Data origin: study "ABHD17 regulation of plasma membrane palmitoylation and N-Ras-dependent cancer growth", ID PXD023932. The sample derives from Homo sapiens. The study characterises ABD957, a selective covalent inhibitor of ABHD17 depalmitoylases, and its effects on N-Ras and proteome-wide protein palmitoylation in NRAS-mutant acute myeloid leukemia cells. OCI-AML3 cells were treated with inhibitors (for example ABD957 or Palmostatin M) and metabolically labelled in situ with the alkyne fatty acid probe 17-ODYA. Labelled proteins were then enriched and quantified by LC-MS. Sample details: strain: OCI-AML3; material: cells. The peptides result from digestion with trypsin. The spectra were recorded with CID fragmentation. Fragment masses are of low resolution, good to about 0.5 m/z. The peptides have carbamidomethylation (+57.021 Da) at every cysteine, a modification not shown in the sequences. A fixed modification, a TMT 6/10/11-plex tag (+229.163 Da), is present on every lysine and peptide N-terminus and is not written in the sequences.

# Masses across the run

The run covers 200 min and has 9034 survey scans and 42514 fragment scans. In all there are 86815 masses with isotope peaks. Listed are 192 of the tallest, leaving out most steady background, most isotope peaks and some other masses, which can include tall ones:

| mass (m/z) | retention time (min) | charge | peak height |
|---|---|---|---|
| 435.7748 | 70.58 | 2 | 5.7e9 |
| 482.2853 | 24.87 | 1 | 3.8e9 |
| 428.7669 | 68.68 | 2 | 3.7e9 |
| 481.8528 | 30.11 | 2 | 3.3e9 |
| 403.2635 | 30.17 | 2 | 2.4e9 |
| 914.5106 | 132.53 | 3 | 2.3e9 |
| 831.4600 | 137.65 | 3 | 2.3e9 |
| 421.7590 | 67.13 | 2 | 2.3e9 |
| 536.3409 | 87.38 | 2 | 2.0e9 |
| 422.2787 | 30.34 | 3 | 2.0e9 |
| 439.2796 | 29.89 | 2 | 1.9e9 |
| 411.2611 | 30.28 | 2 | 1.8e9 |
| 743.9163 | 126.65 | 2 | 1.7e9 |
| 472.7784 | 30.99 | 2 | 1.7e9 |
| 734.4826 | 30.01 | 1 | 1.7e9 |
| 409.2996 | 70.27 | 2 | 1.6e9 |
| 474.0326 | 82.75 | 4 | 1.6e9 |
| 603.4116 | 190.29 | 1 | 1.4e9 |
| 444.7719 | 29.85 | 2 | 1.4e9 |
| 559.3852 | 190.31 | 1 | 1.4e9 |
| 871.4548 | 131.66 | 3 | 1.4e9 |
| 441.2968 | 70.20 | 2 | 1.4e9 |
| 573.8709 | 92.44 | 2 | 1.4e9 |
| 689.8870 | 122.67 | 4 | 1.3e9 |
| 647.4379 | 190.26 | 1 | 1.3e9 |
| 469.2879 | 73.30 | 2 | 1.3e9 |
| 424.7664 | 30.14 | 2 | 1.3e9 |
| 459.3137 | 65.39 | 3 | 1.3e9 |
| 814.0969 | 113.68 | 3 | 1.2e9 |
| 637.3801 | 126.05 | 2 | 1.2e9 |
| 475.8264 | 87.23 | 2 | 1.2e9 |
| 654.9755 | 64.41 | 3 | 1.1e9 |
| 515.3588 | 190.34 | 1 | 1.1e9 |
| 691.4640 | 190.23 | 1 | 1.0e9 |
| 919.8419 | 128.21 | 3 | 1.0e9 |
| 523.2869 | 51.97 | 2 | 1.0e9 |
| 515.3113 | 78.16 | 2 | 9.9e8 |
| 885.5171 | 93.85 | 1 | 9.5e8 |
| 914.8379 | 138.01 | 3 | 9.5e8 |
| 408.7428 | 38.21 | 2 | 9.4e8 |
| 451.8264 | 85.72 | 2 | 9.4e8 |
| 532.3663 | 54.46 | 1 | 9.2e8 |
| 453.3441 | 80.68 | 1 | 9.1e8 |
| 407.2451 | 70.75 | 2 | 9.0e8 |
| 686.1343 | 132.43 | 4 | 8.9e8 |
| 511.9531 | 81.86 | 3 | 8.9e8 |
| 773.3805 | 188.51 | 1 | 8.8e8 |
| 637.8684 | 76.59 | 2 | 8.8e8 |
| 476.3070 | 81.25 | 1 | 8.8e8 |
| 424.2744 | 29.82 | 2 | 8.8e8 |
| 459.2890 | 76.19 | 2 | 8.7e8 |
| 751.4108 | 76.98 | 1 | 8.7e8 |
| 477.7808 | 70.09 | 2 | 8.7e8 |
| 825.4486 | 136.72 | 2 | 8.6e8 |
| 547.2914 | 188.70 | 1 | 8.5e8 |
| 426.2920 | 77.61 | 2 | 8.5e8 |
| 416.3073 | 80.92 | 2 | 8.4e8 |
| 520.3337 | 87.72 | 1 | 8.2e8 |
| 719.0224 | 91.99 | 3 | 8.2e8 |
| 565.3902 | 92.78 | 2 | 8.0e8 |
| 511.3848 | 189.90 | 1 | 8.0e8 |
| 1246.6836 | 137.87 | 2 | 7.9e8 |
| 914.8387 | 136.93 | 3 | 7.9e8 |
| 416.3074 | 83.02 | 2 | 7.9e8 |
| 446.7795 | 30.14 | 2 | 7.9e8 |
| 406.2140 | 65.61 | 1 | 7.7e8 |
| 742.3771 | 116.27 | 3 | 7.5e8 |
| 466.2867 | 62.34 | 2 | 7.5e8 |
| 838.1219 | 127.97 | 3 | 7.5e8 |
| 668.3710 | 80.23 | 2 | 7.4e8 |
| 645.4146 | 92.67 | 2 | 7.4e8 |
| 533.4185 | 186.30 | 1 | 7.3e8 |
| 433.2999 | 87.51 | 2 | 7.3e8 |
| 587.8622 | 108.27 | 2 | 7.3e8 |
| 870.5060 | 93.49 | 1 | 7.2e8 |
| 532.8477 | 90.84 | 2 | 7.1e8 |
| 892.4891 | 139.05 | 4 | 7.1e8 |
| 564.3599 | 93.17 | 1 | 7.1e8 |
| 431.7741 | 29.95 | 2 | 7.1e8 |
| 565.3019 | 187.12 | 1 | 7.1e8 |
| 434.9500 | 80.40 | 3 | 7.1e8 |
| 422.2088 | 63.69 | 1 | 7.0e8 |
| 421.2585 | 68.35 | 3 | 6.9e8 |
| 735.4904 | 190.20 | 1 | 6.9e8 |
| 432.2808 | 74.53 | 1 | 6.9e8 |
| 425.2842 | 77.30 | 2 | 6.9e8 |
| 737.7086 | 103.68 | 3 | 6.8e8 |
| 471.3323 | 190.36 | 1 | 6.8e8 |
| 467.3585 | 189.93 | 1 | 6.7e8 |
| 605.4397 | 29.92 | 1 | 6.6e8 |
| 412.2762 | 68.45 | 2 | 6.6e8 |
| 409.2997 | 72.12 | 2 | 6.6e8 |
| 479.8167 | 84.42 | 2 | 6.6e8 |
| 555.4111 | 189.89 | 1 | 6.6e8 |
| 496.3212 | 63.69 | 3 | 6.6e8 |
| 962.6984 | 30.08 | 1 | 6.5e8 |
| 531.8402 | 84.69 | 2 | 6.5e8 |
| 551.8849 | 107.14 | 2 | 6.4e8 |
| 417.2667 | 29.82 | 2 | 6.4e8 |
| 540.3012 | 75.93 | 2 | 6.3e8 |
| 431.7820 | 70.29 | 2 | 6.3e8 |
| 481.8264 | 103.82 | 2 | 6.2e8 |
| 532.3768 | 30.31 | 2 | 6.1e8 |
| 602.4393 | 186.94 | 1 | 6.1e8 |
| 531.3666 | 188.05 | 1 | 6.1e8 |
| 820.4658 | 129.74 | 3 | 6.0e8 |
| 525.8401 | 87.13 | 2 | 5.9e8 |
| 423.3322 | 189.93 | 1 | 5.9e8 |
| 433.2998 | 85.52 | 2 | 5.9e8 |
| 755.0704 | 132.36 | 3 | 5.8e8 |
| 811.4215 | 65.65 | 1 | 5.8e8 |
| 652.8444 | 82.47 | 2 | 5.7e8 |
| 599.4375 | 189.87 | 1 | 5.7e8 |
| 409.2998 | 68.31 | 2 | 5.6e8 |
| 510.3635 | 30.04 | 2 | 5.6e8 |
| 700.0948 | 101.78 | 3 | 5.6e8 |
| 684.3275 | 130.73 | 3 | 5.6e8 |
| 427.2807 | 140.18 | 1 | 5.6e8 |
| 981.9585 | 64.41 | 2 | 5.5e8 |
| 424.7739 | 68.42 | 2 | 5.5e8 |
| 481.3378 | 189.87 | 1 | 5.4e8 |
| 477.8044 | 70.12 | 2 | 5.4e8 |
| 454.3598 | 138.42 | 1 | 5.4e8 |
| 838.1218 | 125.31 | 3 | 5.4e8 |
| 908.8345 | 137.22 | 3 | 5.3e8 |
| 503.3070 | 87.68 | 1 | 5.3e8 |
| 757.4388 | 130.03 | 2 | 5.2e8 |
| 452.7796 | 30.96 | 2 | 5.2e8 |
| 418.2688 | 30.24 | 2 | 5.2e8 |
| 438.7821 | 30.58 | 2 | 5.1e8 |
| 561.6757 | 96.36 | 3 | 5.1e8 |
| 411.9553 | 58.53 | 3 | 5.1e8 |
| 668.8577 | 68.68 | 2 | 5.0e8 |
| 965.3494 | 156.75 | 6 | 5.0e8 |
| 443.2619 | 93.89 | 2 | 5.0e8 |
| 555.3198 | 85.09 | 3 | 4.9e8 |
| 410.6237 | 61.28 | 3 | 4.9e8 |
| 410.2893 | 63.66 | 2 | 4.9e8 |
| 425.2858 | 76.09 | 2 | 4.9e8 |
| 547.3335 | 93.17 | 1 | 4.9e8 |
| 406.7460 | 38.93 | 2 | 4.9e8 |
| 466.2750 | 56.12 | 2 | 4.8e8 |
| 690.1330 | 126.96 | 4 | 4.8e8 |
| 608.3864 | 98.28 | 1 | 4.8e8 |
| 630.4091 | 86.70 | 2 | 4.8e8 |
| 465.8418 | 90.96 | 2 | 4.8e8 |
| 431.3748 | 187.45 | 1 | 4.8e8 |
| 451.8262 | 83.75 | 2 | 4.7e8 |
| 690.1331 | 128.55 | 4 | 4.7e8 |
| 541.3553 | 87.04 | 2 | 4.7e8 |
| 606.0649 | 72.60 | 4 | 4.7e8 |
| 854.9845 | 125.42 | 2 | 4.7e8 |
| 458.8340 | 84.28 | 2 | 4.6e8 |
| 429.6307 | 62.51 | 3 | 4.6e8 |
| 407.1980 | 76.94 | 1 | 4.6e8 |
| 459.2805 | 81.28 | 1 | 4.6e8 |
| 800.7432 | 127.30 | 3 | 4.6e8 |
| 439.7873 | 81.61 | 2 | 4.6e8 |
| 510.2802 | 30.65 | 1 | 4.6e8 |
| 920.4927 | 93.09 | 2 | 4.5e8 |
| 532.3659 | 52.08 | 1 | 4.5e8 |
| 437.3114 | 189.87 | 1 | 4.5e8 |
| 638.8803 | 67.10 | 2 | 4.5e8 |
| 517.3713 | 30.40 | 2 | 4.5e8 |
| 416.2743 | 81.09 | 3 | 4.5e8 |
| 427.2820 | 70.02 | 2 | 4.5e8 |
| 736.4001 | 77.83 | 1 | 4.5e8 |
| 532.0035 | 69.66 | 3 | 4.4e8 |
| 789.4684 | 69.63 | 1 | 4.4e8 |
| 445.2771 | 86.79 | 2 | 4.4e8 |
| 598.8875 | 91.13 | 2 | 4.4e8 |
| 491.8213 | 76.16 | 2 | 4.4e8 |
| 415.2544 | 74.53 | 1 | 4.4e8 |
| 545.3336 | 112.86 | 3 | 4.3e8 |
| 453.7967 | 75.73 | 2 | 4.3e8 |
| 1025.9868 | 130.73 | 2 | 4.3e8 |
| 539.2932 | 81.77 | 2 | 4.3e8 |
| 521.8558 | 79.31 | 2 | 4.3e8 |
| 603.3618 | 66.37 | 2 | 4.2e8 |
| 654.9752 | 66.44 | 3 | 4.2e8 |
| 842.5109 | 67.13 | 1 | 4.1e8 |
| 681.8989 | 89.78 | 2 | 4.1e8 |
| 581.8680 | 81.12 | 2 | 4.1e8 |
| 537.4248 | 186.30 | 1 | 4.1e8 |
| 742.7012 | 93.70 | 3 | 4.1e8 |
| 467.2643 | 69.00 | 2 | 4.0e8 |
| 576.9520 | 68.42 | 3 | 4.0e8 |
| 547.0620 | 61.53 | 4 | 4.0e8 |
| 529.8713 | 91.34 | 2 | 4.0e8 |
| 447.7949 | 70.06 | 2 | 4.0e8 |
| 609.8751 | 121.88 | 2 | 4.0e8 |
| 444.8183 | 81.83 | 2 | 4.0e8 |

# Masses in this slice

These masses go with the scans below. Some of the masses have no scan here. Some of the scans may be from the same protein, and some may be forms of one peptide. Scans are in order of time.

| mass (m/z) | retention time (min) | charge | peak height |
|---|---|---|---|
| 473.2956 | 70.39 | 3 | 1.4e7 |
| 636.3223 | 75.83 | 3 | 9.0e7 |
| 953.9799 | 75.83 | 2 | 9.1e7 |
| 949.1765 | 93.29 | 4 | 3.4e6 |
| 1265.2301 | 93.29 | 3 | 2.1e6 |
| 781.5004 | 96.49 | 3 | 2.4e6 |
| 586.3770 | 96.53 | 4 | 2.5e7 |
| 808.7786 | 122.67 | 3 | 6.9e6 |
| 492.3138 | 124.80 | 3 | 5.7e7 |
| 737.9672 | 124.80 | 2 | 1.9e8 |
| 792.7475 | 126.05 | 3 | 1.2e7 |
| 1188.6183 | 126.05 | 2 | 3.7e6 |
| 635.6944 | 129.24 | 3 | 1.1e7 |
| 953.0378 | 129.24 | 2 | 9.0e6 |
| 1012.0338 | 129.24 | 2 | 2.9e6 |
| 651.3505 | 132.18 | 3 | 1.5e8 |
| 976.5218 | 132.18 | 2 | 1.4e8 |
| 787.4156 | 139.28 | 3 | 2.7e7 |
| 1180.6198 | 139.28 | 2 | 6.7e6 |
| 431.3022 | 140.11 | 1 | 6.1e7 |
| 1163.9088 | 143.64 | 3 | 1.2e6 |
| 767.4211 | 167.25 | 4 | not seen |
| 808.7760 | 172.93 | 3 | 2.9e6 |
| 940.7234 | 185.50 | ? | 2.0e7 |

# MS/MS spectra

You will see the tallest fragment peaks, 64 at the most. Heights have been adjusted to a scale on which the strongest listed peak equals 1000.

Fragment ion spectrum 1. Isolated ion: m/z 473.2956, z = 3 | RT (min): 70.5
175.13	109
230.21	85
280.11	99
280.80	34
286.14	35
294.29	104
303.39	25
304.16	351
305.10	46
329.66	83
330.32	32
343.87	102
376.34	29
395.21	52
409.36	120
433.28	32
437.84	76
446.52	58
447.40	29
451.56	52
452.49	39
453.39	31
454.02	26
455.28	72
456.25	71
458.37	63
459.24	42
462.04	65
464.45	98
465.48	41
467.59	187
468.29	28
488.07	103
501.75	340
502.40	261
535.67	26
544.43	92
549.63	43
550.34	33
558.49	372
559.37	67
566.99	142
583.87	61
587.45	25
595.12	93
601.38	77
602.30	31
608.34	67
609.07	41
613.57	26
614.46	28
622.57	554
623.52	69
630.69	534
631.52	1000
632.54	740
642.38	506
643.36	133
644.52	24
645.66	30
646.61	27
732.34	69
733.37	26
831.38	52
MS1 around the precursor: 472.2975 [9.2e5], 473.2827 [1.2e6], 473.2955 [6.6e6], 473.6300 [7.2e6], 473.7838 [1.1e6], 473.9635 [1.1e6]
What each peak is: y1 +R at 175.13 | y4 +QLQ at 544.43 | y5 +G at 601.38 | y6 +M at 732.34 | y7 +V at 831.38 | b1 +K at 587.45 | b1^2+ at 294.29 | b2^2+ +V at 343.87 | b3^2+ +M at 409.36 | b4^2+ +G at 437.84 | b5^2+ +Q at 501.75 | b6^2+ +L at 558.49 | b7^2+ +Q at 622.57 | prec-H2O^3+ at 467.59 | y5 isotope at 602.30 | y6 isotope at 733.37
Potential peptides:
* KVMGQLQR (prob. 0.99)
Source protein: Linker for activation of T-cells family member 2 (LAT2, Q9GZY6)

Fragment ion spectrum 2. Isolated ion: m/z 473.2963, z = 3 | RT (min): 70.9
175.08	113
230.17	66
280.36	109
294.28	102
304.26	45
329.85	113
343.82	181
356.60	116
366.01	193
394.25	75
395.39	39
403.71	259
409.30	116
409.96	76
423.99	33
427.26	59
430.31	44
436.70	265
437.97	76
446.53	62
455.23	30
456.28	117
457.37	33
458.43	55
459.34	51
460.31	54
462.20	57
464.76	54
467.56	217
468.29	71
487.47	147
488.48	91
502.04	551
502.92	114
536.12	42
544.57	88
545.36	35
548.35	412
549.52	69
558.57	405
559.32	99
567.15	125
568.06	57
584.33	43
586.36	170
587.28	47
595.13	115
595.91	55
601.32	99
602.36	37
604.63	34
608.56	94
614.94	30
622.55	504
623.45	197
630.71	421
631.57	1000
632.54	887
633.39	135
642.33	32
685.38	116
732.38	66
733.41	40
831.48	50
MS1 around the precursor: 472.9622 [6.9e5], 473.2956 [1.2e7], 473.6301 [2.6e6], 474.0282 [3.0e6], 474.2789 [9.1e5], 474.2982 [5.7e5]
Same precursor as scan 1 and at about the same time. The peaks in common include that scan's b4^2+, b5^2+, b6^2+, b7^2+, y1, y5, y6 and y7.
What each peak is: y1 +R at 175.08 | y5 at 601.32 | y6 +M at 732.38 | y7 +V at 831.48 | b1^2+ +K at 294.28 | b2^2+ +V at 343.82 | b3^2+ +M at 409.30 | b4^2+ +G at 437.97 | b5^2+ +Q at 502.04 | b6^2+ +L at 558.57 | b7^2+ +Q at 622.55 | a1 at 559.32 | prec-H2O^3+ at 467.56 | y5 isotope at 602.36 | y6 isotope at 733.41
Potential peptides:
* KVMGQLQR (prob. 0.99)
Source protein: Linker for activation of T-cells family member 2 (LAT2, Q9GZY6)

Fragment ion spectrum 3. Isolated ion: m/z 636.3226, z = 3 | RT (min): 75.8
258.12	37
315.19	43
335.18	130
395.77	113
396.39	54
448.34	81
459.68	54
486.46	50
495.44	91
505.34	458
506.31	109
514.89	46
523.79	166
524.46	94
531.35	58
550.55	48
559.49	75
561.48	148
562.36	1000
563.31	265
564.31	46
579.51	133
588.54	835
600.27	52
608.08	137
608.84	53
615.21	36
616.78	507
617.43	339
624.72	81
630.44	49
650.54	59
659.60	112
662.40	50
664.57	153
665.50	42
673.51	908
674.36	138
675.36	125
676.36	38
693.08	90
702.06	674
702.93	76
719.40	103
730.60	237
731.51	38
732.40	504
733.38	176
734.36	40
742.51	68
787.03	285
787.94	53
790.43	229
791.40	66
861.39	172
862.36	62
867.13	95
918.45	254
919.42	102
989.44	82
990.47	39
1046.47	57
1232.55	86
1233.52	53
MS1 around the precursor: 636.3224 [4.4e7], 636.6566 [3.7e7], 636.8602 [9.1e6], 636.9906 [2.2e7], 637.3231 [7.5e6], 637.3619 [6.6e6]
What each peak is: y2 +CR at 335.18 | y3 +L at 448.34 | y4 +G at 505.34 | y5 +G at 562.36 | y6 +I at 675.36 | y7 +G at 732.40 | y8 +E at 861.39 | y9 +Q at 989.44 | y9^2+ at 495.44 | y10^2+ +Q at 559.49 | b4 at 662.40 | b5 +G at 719.40 | b6 +A at 790.43 | b6^2+ at 395.77 | b7 +Q at 918.45 | b8 +Q at 1046.47 | b8^2+ at 523.79 | b9^2+ +E at 588.54 | b10 +G at 1232.55 | b10^2+ at 616.78 | b11^2+ +I at 673.51 | b12^2+ +G at 702.06 | b13^2+ +G at 730.60 | b14^2+ +L at 787.03 | b15^2+ +C at 867.13 | b8-H2O^2+ at 514.89 | b9-H2O^2+ at 579.51 | b10-H2O^2+ at 608.08 | b11-H2O^2+ at 664.57 | b12-H2O^2+ at 693.08 | prec-H2O^3+ at 630.44 | y4 isotope at 506.31 | y5 isotope at 563.31 | y6 isotope at 676.36 | y7 isotope at 733.38 | b6 isotope at 791.40 | y8 isotope at 862.36 | b7 isotope at 919.42 | y9 isotope at 990.47 | b10 isotope at 1233.52
Potential peptides:
* TTETGAQQEGIGGLCR (prob. 0.99)
Source protein: Linker for activation of T-cells family member 2 (LAT2, Q9GZY6)

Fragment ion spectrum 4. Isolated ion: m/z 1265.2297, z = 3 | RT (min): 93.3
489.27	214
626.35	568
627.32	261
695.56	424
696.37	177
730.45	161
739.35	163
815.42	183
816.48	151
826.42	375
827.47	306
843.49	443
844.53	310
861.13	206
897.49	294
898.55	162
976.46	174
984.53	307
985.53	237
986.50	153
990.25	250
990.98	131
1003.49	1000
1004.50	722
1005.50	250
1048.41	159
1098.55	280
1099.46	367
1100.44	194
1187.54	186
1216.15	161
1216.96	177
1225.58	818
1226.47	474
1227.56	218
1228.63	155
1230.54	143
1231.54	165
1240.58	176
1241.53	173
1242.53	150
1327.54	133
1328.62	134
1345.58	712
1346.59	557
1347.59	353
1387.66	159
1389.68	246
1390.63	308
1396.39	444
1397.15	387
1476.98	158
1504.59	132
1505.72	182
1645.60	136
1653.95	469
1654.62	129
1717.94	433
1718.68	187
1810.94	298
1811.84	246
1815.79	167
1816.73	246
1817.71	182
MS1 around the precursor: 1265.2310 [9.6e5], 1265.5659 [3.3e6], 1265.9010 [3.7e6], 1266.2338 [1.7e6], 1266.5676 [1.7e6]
What each peak is: y3 +QWR at 489.27 | y4 +H at 626.35 | y5 +I at 739.35 | y6 +S at 826.42 | y7 +A at 897.49 | y8 +S at 984.53 | y9 +N at 1098.55 | y11 +YQ at 1389.68 | y11^2+ at 695.56 | y12 +D at 1504.59 | y14^2+ +SE at 861.13 | y16^2+ +EE at 990.25 | y24^2+ at 1396.39 | b6 at 730.45 | b7 +L at 843.49 | b8 +C at 1003.49 | b10 +PS at 1187.54 | b12 +AS at 1345.58 | b16 at 1815.79 | y20-H2O^2+ at 1216.15 | b11-H2O at 1240.58 | y4 isotope at 627.32 | b7 isotope at 844.53 | y7 isotope at 898.55 | b8 isotope at 1004.50 | b11-H2O isotope at 1241.53 | b12 isotope at 1346.59
Potential peptides:
* TGPTSGLCPSASPEEDEESEDYQNSASIHQWR (prob. 0.99)
Source protein: Linker for activation of T-cells family member 2 (LAT2, Q9GZY6)

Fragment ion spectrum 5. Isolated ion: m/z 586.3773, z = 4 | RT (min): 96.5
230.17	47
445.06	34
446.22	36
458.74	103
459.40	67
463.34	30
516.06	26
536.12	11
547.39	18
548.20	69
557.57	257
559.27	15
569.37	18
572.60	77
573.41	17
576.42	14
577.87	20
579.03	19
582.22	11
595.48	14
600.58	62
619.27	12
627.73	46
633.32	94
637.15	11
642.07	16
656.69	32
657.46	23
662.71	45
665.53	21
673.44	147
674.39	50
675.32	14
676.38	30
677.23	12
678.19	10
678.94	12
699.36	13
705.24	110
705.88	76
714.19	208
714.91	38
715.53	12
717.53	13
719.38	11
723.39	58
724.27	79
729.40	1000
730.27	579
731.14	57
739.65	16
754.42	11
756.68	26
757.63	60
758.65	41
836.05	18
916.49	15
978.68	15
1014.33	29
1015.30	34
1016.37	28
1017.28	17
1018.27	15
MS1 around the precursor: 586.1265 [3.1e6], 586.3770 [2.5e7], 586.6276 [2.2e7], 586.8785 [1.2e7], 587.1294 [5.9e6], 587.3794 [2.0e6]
What each peak is: y2 +SK at 463.34 | y4 +PL at 673.44 | y5^2+ +K at 516.06 | y6^2+ +L at 572.60 | y8^2+ +GE at 665.53 | y9^2+ +P at 714.19 | y11^3+ +LK at 633.32 | b2 +SE at 446.22 | b4^2+ +LK at 458.74 | b7^2+ +PGE at 600.58 | b9^3+ +LK at 557.57 | y9-H2O^2+ at 705.24 | y4 isotope at 674.39
Potential peptides:
* SELKPGELKPLSK (prob. 0.99)
Source protein: Protein sprouty homolog 2 (SPRY2, O43597)

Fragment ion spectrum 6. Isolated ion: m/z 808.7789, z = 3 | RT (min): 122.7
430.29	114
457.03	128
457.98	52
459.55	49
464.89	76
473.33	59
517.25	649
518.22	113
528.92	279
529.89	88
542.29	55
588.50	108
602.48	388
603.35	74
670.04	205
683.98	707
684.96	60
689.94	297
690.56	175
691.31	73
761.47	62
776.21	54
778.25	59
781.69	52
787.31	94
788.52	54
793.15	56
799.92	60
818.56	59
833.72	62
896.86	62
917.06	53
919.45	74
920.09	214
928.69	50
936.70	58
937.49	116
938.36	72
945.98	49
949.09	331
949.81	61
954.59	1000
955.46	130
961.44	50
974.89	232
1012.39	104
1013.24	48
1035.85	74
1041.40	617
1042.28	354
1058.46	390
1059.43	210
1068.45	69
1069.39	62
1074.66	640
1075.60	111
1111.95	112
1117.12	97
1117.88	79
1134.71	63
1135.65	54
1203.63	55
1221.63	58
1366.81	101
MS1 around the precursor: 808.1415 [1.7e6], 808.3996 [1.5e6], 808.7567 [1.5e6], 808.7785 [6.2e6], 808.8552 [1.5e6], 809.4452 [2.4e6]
What each peak is: y5 at 517.25 | y7 +ED at 761.47 | y9 +SL at 961.44 | y10 +P at 1058.46 | y11 +Y at 1221.63 | b4 at 928.69 | b4^2+ at 464.89 | b5^2+ +Q at 528.92 | b6^2+ +F at 602.48 | b7 +Y at 1366.81 | b7^2+ at 683.98 | b9^2+ +PS at 776.21 | b12^2+ +LED at 954.59 | y5 isotope at 518.22 | y10 isotope at 1059.43
Potential peptides:
* DKLLQFYPSLEDPASSR (prob. 0.99)
Source protein: Linker for activation of T-cells family member 2 (LAT2, Q9GZY6)

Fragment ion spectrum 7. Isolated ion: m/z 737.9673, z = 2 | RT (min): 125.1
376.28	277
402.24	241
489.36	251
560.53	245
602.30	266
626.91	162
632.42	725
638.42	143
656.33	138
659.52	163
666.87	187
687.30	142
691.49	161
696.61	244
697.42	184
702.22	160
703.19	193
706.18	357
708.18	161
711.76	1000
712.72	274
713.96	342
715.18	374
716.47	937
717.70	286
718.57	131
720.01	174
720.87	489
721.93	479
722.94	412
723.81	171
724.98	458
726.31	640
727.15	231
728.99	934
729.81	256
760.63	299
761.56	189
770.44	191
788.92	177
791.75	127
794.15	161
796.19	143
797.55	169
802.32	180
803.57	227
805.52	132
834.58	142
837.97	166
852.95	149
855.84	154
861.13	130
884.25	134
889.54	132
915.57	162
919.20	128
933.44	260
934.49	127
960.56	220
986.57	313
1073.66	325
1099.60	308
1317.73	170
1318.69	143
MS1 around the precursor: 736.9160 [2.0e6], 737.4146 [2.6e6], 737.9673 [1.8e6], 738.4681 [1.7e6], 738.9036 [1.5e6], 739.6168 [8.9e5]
What each peak is: y1 +K at 376.28 | y2 +L at 489.36 | y3 +A at 560.53 | y5 +SL at 760.63 | y7 +SL at 960.56 | y8 +L at 1073.66 | b2 +GD at 402.24 | b4 +LS at 602.30 | b5 +L at 715.18 | b6 +S at 802.32 | b7 +L at 915.57 | b8 +A at 986.57 | b9 +L at 1099.60 | prec-H2O^2+ at 728.99 | y5 isotope at 761.56
Potential peptides:
* GDLSLSLALK (prob. 0.99)
Source protein: Linker for activation of T-cells family member 2 (LAT2, Q9GZY6)

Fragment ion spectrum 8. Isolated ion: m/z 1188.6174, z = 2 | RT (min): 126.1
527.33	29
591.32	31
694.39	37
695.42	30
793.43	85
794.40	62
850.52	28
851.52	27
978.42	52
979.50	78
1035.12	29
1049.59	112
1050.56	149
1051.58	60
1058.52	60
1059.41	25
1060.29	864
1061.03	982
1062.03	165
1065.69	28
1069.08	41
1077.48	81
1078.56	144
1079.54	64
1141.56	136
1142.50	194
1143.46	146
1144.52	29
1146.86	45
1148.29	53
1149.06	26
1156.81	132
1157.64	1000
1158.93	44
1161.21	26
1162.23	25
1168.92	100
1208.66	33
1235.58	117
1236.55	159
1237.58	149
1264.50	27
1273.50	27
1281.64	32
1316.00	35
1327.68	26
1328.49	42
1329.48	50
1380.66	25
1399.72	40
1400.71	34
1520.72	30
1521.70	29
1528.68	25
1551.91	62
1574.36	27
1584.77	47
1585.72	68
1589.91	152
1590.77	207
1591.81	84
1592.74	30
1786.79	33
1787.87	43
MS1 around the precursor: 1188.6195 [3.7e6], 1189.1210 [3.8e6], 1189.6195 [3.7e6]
What each peak is: y5 at 591.32 | y11 at 1141.56 | y12 +W at 1327.68 | b4 at 694.39 | b5 +V at 793.43 | b6 +G at 850.52 | b7 +Q at 978.42 | b8 +A at 1049.59 | b9 +W at 1235.58 | y13-H2O at 1380.66
Potential peptides:
* TYSLVGQAWPGPLADM(ox)APTR (prob. 0.90)
Source protein: Linker for activation of T-cells family member 2 (LAT2, Q9GZY6)

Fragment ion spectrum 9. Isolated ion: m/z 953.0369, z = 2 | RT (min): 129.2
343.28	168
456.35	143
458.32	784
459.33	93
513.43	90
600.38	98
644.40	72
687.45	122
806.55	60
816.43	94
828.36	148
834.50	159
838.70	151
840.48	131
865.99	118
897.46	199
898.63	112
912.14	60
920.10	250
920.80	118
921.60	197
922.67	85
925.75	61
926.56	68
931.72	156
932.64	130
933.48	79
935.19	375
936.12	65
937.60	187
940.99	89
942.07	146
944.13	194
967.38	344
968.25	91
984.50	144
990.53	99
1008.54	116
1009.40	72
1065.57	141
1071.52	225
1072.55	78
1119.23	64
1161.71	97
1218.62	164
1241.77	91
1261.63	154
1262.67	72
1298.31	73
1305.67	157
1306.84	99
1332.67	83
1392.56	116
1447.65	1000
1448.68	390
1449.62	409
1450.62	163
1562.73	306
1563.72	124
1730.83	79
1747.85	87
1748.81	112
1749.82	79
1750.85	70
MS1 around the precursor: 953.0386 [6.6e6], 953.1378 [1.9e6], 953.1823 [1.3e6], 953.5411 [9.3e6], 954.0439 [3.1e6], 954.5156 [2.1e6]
What each peak is: y4 at 458.32 | y6 +AD at 644.40 | y8 +PV at 840.48 | y9 +G at 897.46 | y10 +S at 984.50 | y11 +S at 1071.52 | y12 +F at 1218.62 | y13 +S at 1305.67 | y14 +S at 1392.56 | y15 +G at 1449.62 | y16 +L at 1562.73 | b1 +L at 343.28 | b2 +L at 456.35 | b3 +G at 513.43 | b4 +S at 600.38 | b5 +S at 687.45 | b6 +F at 834.50 | b7 +S at 921.60 | b8 +S at 1008.54 | b9 +G at 1065.57 | b11 +PV at 1261.63 | b12 +A at 1332.67 | b13 +D at 1447.65 | b16 +GII at 1730.83 | b6-H2O at 816.43 | b8-H2O at 990.53 | a6 at 806.55 | prec-H2O^2+ at 944.13 | y4 isotope at 459.33 | y9 isotope at 898.63 | b7 isotope at 922.67 | b8 isotope at 1009.40 | y11 isotope at 1072.55 | b11 isotope at 1262.67 | y13 isotope at 1306.84 | b13 isotope at 1448.68 | y15 isotope at 1450.62 | y16 isotope at 1563.72
Potential peptides:
* LLGSSFSSGPVADGIIR (prob. 0.99)
Source protein: Protein sprouty homolog 2 (SPRY2, O43597)

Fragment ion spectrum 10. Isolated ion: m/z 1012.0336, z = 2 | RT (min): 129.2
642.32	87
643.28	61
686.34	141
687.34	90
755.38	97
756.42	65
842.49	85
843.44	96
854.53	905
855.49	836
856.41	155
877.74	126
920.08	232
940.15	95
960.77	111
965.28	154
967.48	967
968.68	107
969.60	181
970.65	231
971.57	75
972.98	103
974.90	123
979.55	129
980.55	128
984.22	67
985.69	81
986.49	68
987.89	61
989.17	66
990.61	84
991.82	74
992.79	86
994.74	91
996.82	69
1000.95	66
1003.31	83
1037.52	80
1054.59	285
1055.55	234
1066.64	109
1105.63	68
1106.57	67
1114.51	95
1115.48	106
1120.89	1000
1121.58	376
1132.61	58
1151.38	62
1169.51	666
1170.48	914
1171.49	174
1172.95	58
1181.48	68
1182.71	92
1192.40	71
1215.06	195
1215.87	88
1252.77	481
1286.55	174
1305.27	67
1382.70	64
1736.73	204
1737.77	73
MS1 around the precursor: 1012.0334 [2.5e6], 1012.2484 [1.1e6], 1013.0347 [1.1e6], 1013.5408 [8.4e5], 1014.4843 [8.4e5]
What each peak is: y6 at 686.34 | y8 +PA at 854.53 | y9 +D at 969.60 | b4 at 642.32 | b5 +L at 755.38 | b6 +S at 842.49 | b8 +PD at 1054.59 | b9 +D at 1169.51 | y10-H2O at 1066.64 | prec-H2O^2+ at 1003.31 | b8 isotope at 1055.55
Potential peptides:
* EGPELSPDDPAGLLDLR (prob. 0.90)
Source protein: Tumor necrosis factor ligand superfamily member 9 (TNFSF9, P41273)

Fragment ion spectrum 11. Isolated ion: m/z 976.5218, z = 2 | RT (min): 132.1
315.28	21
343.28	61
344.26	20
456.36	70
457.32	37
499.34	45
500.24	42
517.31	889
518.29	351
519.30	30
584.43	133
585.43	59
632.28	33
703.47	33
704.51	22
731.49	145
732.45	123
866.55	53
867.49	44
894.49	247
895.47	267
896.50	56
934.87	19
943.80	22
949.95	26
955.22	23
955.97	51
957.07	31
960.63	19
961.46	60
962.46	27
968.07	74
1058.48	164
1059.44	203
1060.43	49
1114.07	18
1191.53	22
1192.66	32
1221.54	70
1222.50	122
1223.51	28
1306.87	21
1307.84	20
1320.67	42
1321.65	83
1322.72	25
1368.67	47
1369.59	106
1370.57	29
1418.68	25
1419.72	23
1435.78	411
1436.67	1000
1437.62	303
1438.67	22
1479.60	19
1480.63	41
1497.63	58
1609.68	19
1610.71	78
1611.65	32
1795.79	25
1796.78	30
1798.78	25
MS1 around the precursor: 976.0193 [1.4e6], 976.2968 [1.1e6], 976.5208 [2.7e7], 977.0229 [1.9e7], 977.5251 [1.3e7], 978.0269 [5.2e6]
Against scan 6, this peptide measures about 472.29 Da lighter. Shared peaks include that scan's y5, y9, y10 and y11. Shifted by that mass: that scan's b4 to 456.36 (b2 here), b7 to 894.49 (b5 here).
What each peak is: y5 at 517.31 | y6 +D at 632.28 | y9 +SLE at 961.46 | y10 +P at 1058.48 | y11 +Y at 1221.54 | y12 +F at 1368.67 | b1 +L at 343.28 | b2 +L at 456.36 | b3 +Q at 584.43 | b4 +F at 731.49 | b5 +Y at 894.49 | b9 at 1320.67 | b10 +D at 1435.78 | y5-H2O at 499.34 | y13-NH3 at 1479.60 | b10-NH3 at 1418.68 | a1 at 315.28 | a4 at 703.47 | a5 at 866.55 | y5 isotope at 518.29 | b3 isotope at 585.43 | y9 isotope at 962.46 | b10-NH3 isotope at 1419.72
Potential peptides:
* LLQFYPSLEDPASSR (prob. 0.99)
Source protein: Linker for activation of T-cells family member 2 (LAT2, Q9GZY6)

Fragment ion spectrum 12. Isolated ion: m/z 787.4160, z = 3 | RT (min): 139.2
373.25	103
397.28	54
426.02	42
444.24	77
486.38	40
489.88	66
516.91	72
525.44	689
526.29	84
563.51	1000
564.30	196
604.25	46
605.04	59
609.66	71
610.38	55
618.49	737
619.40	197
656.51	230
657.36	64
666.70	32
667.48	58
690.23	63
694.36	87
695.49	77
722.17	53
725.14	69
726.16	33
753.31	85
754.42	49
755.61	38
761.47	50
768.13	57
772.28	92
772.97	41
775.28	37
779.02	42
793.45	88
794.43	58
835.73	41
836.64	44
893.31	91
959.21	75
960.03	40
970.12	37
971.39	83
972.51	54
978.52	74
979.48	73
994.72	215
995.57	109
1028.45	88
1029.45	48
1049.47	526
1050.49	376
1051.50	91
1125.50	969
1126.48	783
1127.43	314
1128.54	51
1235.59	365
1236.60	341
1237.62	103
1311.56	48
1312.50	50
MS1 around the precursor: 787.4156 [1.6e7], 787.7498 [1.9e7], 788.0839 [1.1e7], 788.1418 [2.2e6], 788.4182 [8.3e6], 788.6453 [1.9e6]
Against scan 8, this peptide measures about 15.99 Da lighter. The peaks in common include that scan's b4, b5, b7, b8 and b9. Moved by the same mass: that scan's y11 to 1125.50, y12 to 1311.56.
What each peak is: y3 +PTR at 373.25 | y4 +A at 444.24 | y6 +DM at 690.23 | y9 +PLA at 971.39 | y9^2+ at 486.38 | y10 +G at 1028.45 | y11 +P at 1125.50 | y11^2+ at 563.51 | y12 +W at 1311.56 | y12^2+ at 656.51 | b4 at 694.36 | b5 +V at 793.45 | b7 +GQ at 978.52 | b8 +A at 1049.47 | b8^2+ at 525.44 | b9 +W at 1235.59 | b9^2+ at 618.49 | b15^2+ at 893.31 | b17^2+ +MA at 994.72 | b5 isotope at 794.43 | y9 isotope at 972.51 | y10 isotope at 1029.45 | b8 isotope at 1050.49 | y11 isotope at 1126.48 | b9 isotope at 1236.60
Potential peptides:
* TYSLVGQAWPGPLADMAPTR (prob. 0.99)
Source protein: Linker for activation of T-cells family member 2 (LAT2, Q9GZY6)

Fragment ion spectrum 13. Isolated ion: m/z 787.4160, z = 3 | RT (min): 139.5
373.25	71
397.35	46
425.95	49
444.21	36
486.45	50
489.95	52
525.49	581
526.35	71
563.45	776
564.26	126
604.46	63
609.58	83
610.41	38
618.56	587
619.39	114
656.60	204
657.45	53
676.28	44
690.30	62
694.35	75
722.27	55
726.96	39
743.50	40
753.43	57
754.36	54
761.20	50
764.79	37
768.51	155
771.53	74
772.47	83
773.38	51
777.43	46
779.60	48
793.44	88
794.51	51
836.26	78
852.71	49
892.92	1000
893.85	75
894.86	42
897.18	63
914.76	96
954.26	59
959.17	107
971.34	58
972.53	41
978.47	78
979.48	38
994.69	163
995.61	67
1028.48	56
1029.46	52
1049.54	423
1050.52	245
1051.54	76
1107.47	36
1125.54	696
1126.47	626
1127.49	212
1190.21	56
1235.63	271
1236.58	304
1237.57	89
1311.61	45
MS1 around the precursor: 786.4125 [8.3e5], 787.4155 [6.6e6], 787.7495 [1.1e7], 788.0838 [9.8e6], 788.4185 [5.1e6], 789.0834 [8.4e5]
Same precursor as scan 12 and at about the same time. The peaks in common include scan 12's y3, y4, y6, y10, y11, y11^2+, y12 and y12^2+.
What each peak is: y3 +PTR at 373.25 | y4 +A at 444.21 | y6 +DM at 690.30 | y10 at 1028.48 | y11 +P at 1125.54 | y11^2+ at 563.45 | y12 +W at 1311.61 | y12^2+ at 656.60 | b4 at 694.35 | b5 +V at 793.44 | b7 +GQ at 978.47 | b8 +A at 1049.54 | b8^2+ at 525.49 | b9 +W at 1235.63 | b9^2+ at 618.56 | b16^2+ at 959.17 | b17^2+ +A at 994.69 | b5 isotope at 794.51 | b7 isotope at 979.48 | b8 isotope at 1050.52 | y11 isotope at 1126.47
Potential peptides:
* TYSLVGQAWPGPLADMAPTR (prob. 0.99)
Source protein: Linker for activation of T-cells family member 2 (LAT2, Q9GZY6)

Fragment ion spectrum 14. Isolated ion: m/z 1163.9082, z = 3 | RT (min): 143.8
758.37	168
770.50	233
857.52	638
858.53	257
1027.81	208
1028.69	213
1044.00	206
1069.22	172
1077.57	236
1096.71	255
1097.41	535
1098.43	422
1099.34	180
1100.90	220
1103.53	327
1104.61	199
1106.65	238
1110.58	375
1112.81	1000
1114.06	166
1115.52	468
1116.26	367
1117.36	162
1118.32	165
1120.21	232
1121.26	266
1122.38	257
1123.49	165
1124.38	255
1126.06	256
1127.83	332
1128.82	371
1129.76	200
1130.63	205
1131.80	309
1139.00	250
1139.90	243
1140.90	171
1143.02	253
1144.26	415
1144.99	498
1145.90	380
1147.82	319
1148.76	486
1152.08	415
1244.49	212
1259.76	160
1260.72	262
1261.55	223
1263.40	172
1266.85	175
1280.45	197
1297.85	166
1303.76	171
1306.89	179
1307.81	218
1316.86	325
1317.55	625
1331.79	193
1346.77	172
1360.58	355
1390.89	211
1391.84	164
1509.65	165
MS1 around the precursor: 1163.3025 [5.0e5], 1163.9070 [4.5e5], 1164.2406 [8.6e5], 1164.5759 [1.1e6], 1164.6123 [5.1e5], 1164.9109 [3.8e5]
What each peak is: y5 at 770.50 | y6 +S at 857.52 | y8 +GI at 1027.81 | y18^2+ at 1144.99 | b5 at 758.37 | b8 +SEE at 1103.53 | b21^2+ at 1316.86 | b22^2+ +S at 1360.58 | b21-H2O^2+ at 1307.81 | y6 isotope at 858.53 | b8 isotope at 1104.61
Potential peptides:
* AEQSISEEPGWEEEEEELMGISPISPK selected as M+1 (prob. 0.80)
Source protein: BSD domain-containing protein 1 (BSDC1, Q9NW68), if the peptide is right

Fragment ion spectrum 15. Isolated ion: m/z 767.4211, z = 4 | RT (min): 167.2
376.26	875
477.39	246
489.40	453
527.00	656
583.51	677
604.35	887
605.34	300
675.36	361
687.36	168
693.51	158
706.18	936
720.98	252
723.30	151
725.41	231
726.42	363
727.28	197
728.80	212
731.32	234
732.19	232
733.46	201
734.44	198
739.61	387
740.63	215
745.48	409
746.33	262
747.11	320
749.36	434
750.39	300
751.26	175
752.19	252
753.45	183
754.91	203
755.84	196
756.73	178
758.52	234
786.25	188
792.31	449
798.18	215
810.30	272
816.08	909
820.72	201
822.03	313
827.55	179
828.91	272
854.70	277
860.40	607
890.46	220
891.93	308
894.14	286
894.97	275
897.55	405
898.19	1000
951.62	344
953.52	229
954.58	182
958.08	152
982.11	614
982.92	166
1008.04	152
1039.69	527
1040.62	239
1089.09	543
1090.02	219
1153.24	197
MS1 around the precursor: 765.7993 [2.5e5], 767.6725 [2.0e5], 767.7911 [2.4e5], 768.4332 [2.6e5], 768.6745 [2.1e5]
What each peak is: y1 +K at 376.26 | y2 +L at 489.40 | y3 +D at 604.35 | y4 +A at 675.36 | y7 +GAS at 890.46 | y13^2+ at 828.91 | y15^2+ +NM at 951.62 | y16^2+ +I at 1008.04 | b5 at 725.41 | b7 +ID at 953.52 | b14^2+ at 894.14 | b15^2+ +Q at 958.08 | b16^2+ +Y at 1039.69 | b17^2+ +V at 1089.09 | b19^2+ +GA at 1153.24 | y3 isotope at 605.34
Potential peptides:
* VVSPIIDVINMDNFQYVGASADLK (prob. 0.90)
Source protein: Polypeptide N-acetylgalactosaminyltransferase 2 (GALNT2, Q10471)

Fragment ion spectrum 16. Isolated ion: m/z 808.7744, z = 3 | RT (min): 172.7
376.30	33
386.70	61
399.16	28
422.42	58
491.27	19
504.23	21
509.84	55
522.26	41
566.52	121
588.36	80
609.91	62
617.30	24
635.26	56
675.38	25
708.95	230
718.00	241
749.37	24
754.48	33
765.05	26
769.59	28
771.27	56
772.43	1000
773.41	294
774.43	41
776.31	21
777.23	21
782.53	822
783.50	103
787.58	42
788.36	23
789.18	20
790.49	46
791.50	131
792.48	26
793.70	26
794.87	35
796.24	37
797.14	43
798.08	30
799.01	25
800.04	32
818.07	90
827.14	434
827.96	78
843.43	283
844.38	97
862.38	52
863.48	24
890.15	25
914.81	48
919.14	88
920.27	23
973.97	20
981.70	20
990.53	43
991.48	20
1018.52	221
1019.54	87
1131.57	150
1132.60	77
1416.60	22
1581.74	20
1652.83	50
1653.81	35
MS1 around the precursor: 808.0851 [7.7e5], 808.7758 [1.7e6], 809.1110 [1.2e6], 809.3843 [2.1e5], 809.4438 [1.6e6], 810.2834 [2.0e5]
What each peak is: y1 +K at 376.30 | y2 +D at 491.27 | y3 +P at 588.36 | y4 +S at 675.38 | y5 +P at 772.43 | y5^2+ at 386.70 | y6 +A at 843.43 | y7 +F at 990.53 | b5 at 749.37 | b6 +L at 862.38 | b8 +GV at 1018.52 | b9 +I at 1131.57 | b9^2+ at 566.52 | b10^2+ +S at 609.91 | b12^2+ +DT at 718.00 | b13 +F at 1581.74 | b13^2+ at 791.50 | b14 +A at 1652.83 | b14^2+ at 827.14 | b16^2+ +PS at 919.14 | y5-H2O at 754.48 | b12-H2O^2+ at 708.95 | b14-H2O^2+ at 818.07 | y5 isotope at 773.41 | y6 isotope at 844.38 | b6 isotope at 863.48 | y7 isotope at 991.48 | b8 isotope at 1019.54 | b9 isotope at 1132.60 | b14 isotope at 1653.81
Potential peptides:
* GLSDFLGVISDTFAPSPDK (prob. 0.99)
Source protein: BSD domain-containing protein 1 (BSDC1, Q9NW68)

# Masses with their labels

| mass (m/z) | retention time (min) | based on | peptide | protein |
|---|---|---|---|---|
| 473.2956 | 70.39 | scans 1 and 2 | KVMGQLQR | LAT2 |
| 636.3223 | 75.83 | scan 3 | TTETGAQQEGIGGLCR | LAT2 |
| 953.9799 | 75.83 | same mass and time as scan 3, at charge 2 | TTETGAQQEGIGGLCR | LAT2 |
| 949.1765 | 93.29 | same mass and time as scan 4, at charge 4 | TGPTSGLCPSASPEEDEESEDYQNSASIHQWR | LAT2 |
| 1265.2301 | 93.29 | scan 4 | TGPTSGLCPSASPEEDEESEDYQNSASIHQWR | LAT2 |
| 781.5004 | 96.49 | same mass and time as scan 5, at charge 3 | SELKPGELKPLSK | SPRY2 |
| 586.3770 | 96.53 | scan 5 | SELKPGELKPLSK | SPRY2 |
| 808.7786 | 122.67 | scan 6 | DKLLQFYPSLEDPASSR | LAT2 |
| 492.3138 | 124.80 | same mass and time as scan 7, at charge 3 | GDLSLSLALK | LAT2 |
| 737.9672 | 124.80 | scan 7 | GDLSLSLALK | LAT2 |
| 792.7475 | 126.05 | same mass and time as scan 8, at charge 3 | TYSLVGQAWPGPLADM(ox)APTR | LAT2 |
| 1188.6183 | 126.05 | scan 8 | TYSLVGQAWPGPLADM(ox)APTR | LAT2 |
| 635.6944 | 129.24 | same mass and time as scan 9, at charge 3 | LLGSSFSSGPVADGIIR | SPRY2 |
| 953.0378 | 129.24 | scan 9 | LLGSSFSSGPVADGIIR | SPRY2 |
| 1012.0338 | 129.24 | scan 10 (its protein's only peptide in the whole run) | EGPELSPDDPAGLLDLR | TNFSF9 (rests on one peptide) |
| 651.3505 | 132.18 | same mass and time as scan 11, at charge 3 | LLQFYPSLEDPASSR | LAT2 |
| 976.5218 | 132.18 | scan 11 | LLQFYPSLEDPASSR | LAT2 |
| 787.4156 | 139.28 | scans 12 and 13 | TYSLVGQAWPGPLADMAPTR | LAT2 |
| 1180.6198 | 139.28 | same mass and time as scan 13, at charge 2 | TYSLVGQAWPGPLADMAPTR | LAT2 |
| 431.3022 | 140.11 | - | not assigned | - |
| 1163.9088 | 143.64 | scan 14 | AEQSISEEPGWEEEEEELMGISPISPK selected as M+1 (uncertain) | BSDC1, if the peptide is right |
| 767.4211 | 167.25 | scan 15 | VVSPIIDVINMDNFQYVGASADLK | GALNT2 |
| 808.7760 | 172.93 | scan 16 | GLSDFLGVISDTFAPSPDK | BSDC1 |
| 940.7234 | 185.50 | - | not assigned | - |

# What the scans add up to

- Scans 1, 2, 3, 4, 6, 7, 8, 11, 12 and 13: 7 peptides of Linker for activation of T-cells family member 2 (LAT2, Q9GZY6). These scans cover residues 57-76, 78-94, 146-203 and 207-214 of its 243 residues.
- Scans 5 and 9: 2 peptides of Protein sprouty homolog 2 (SPRY2, O43597). These scans cover residues 135-151 and 156-168 of its 315 residues.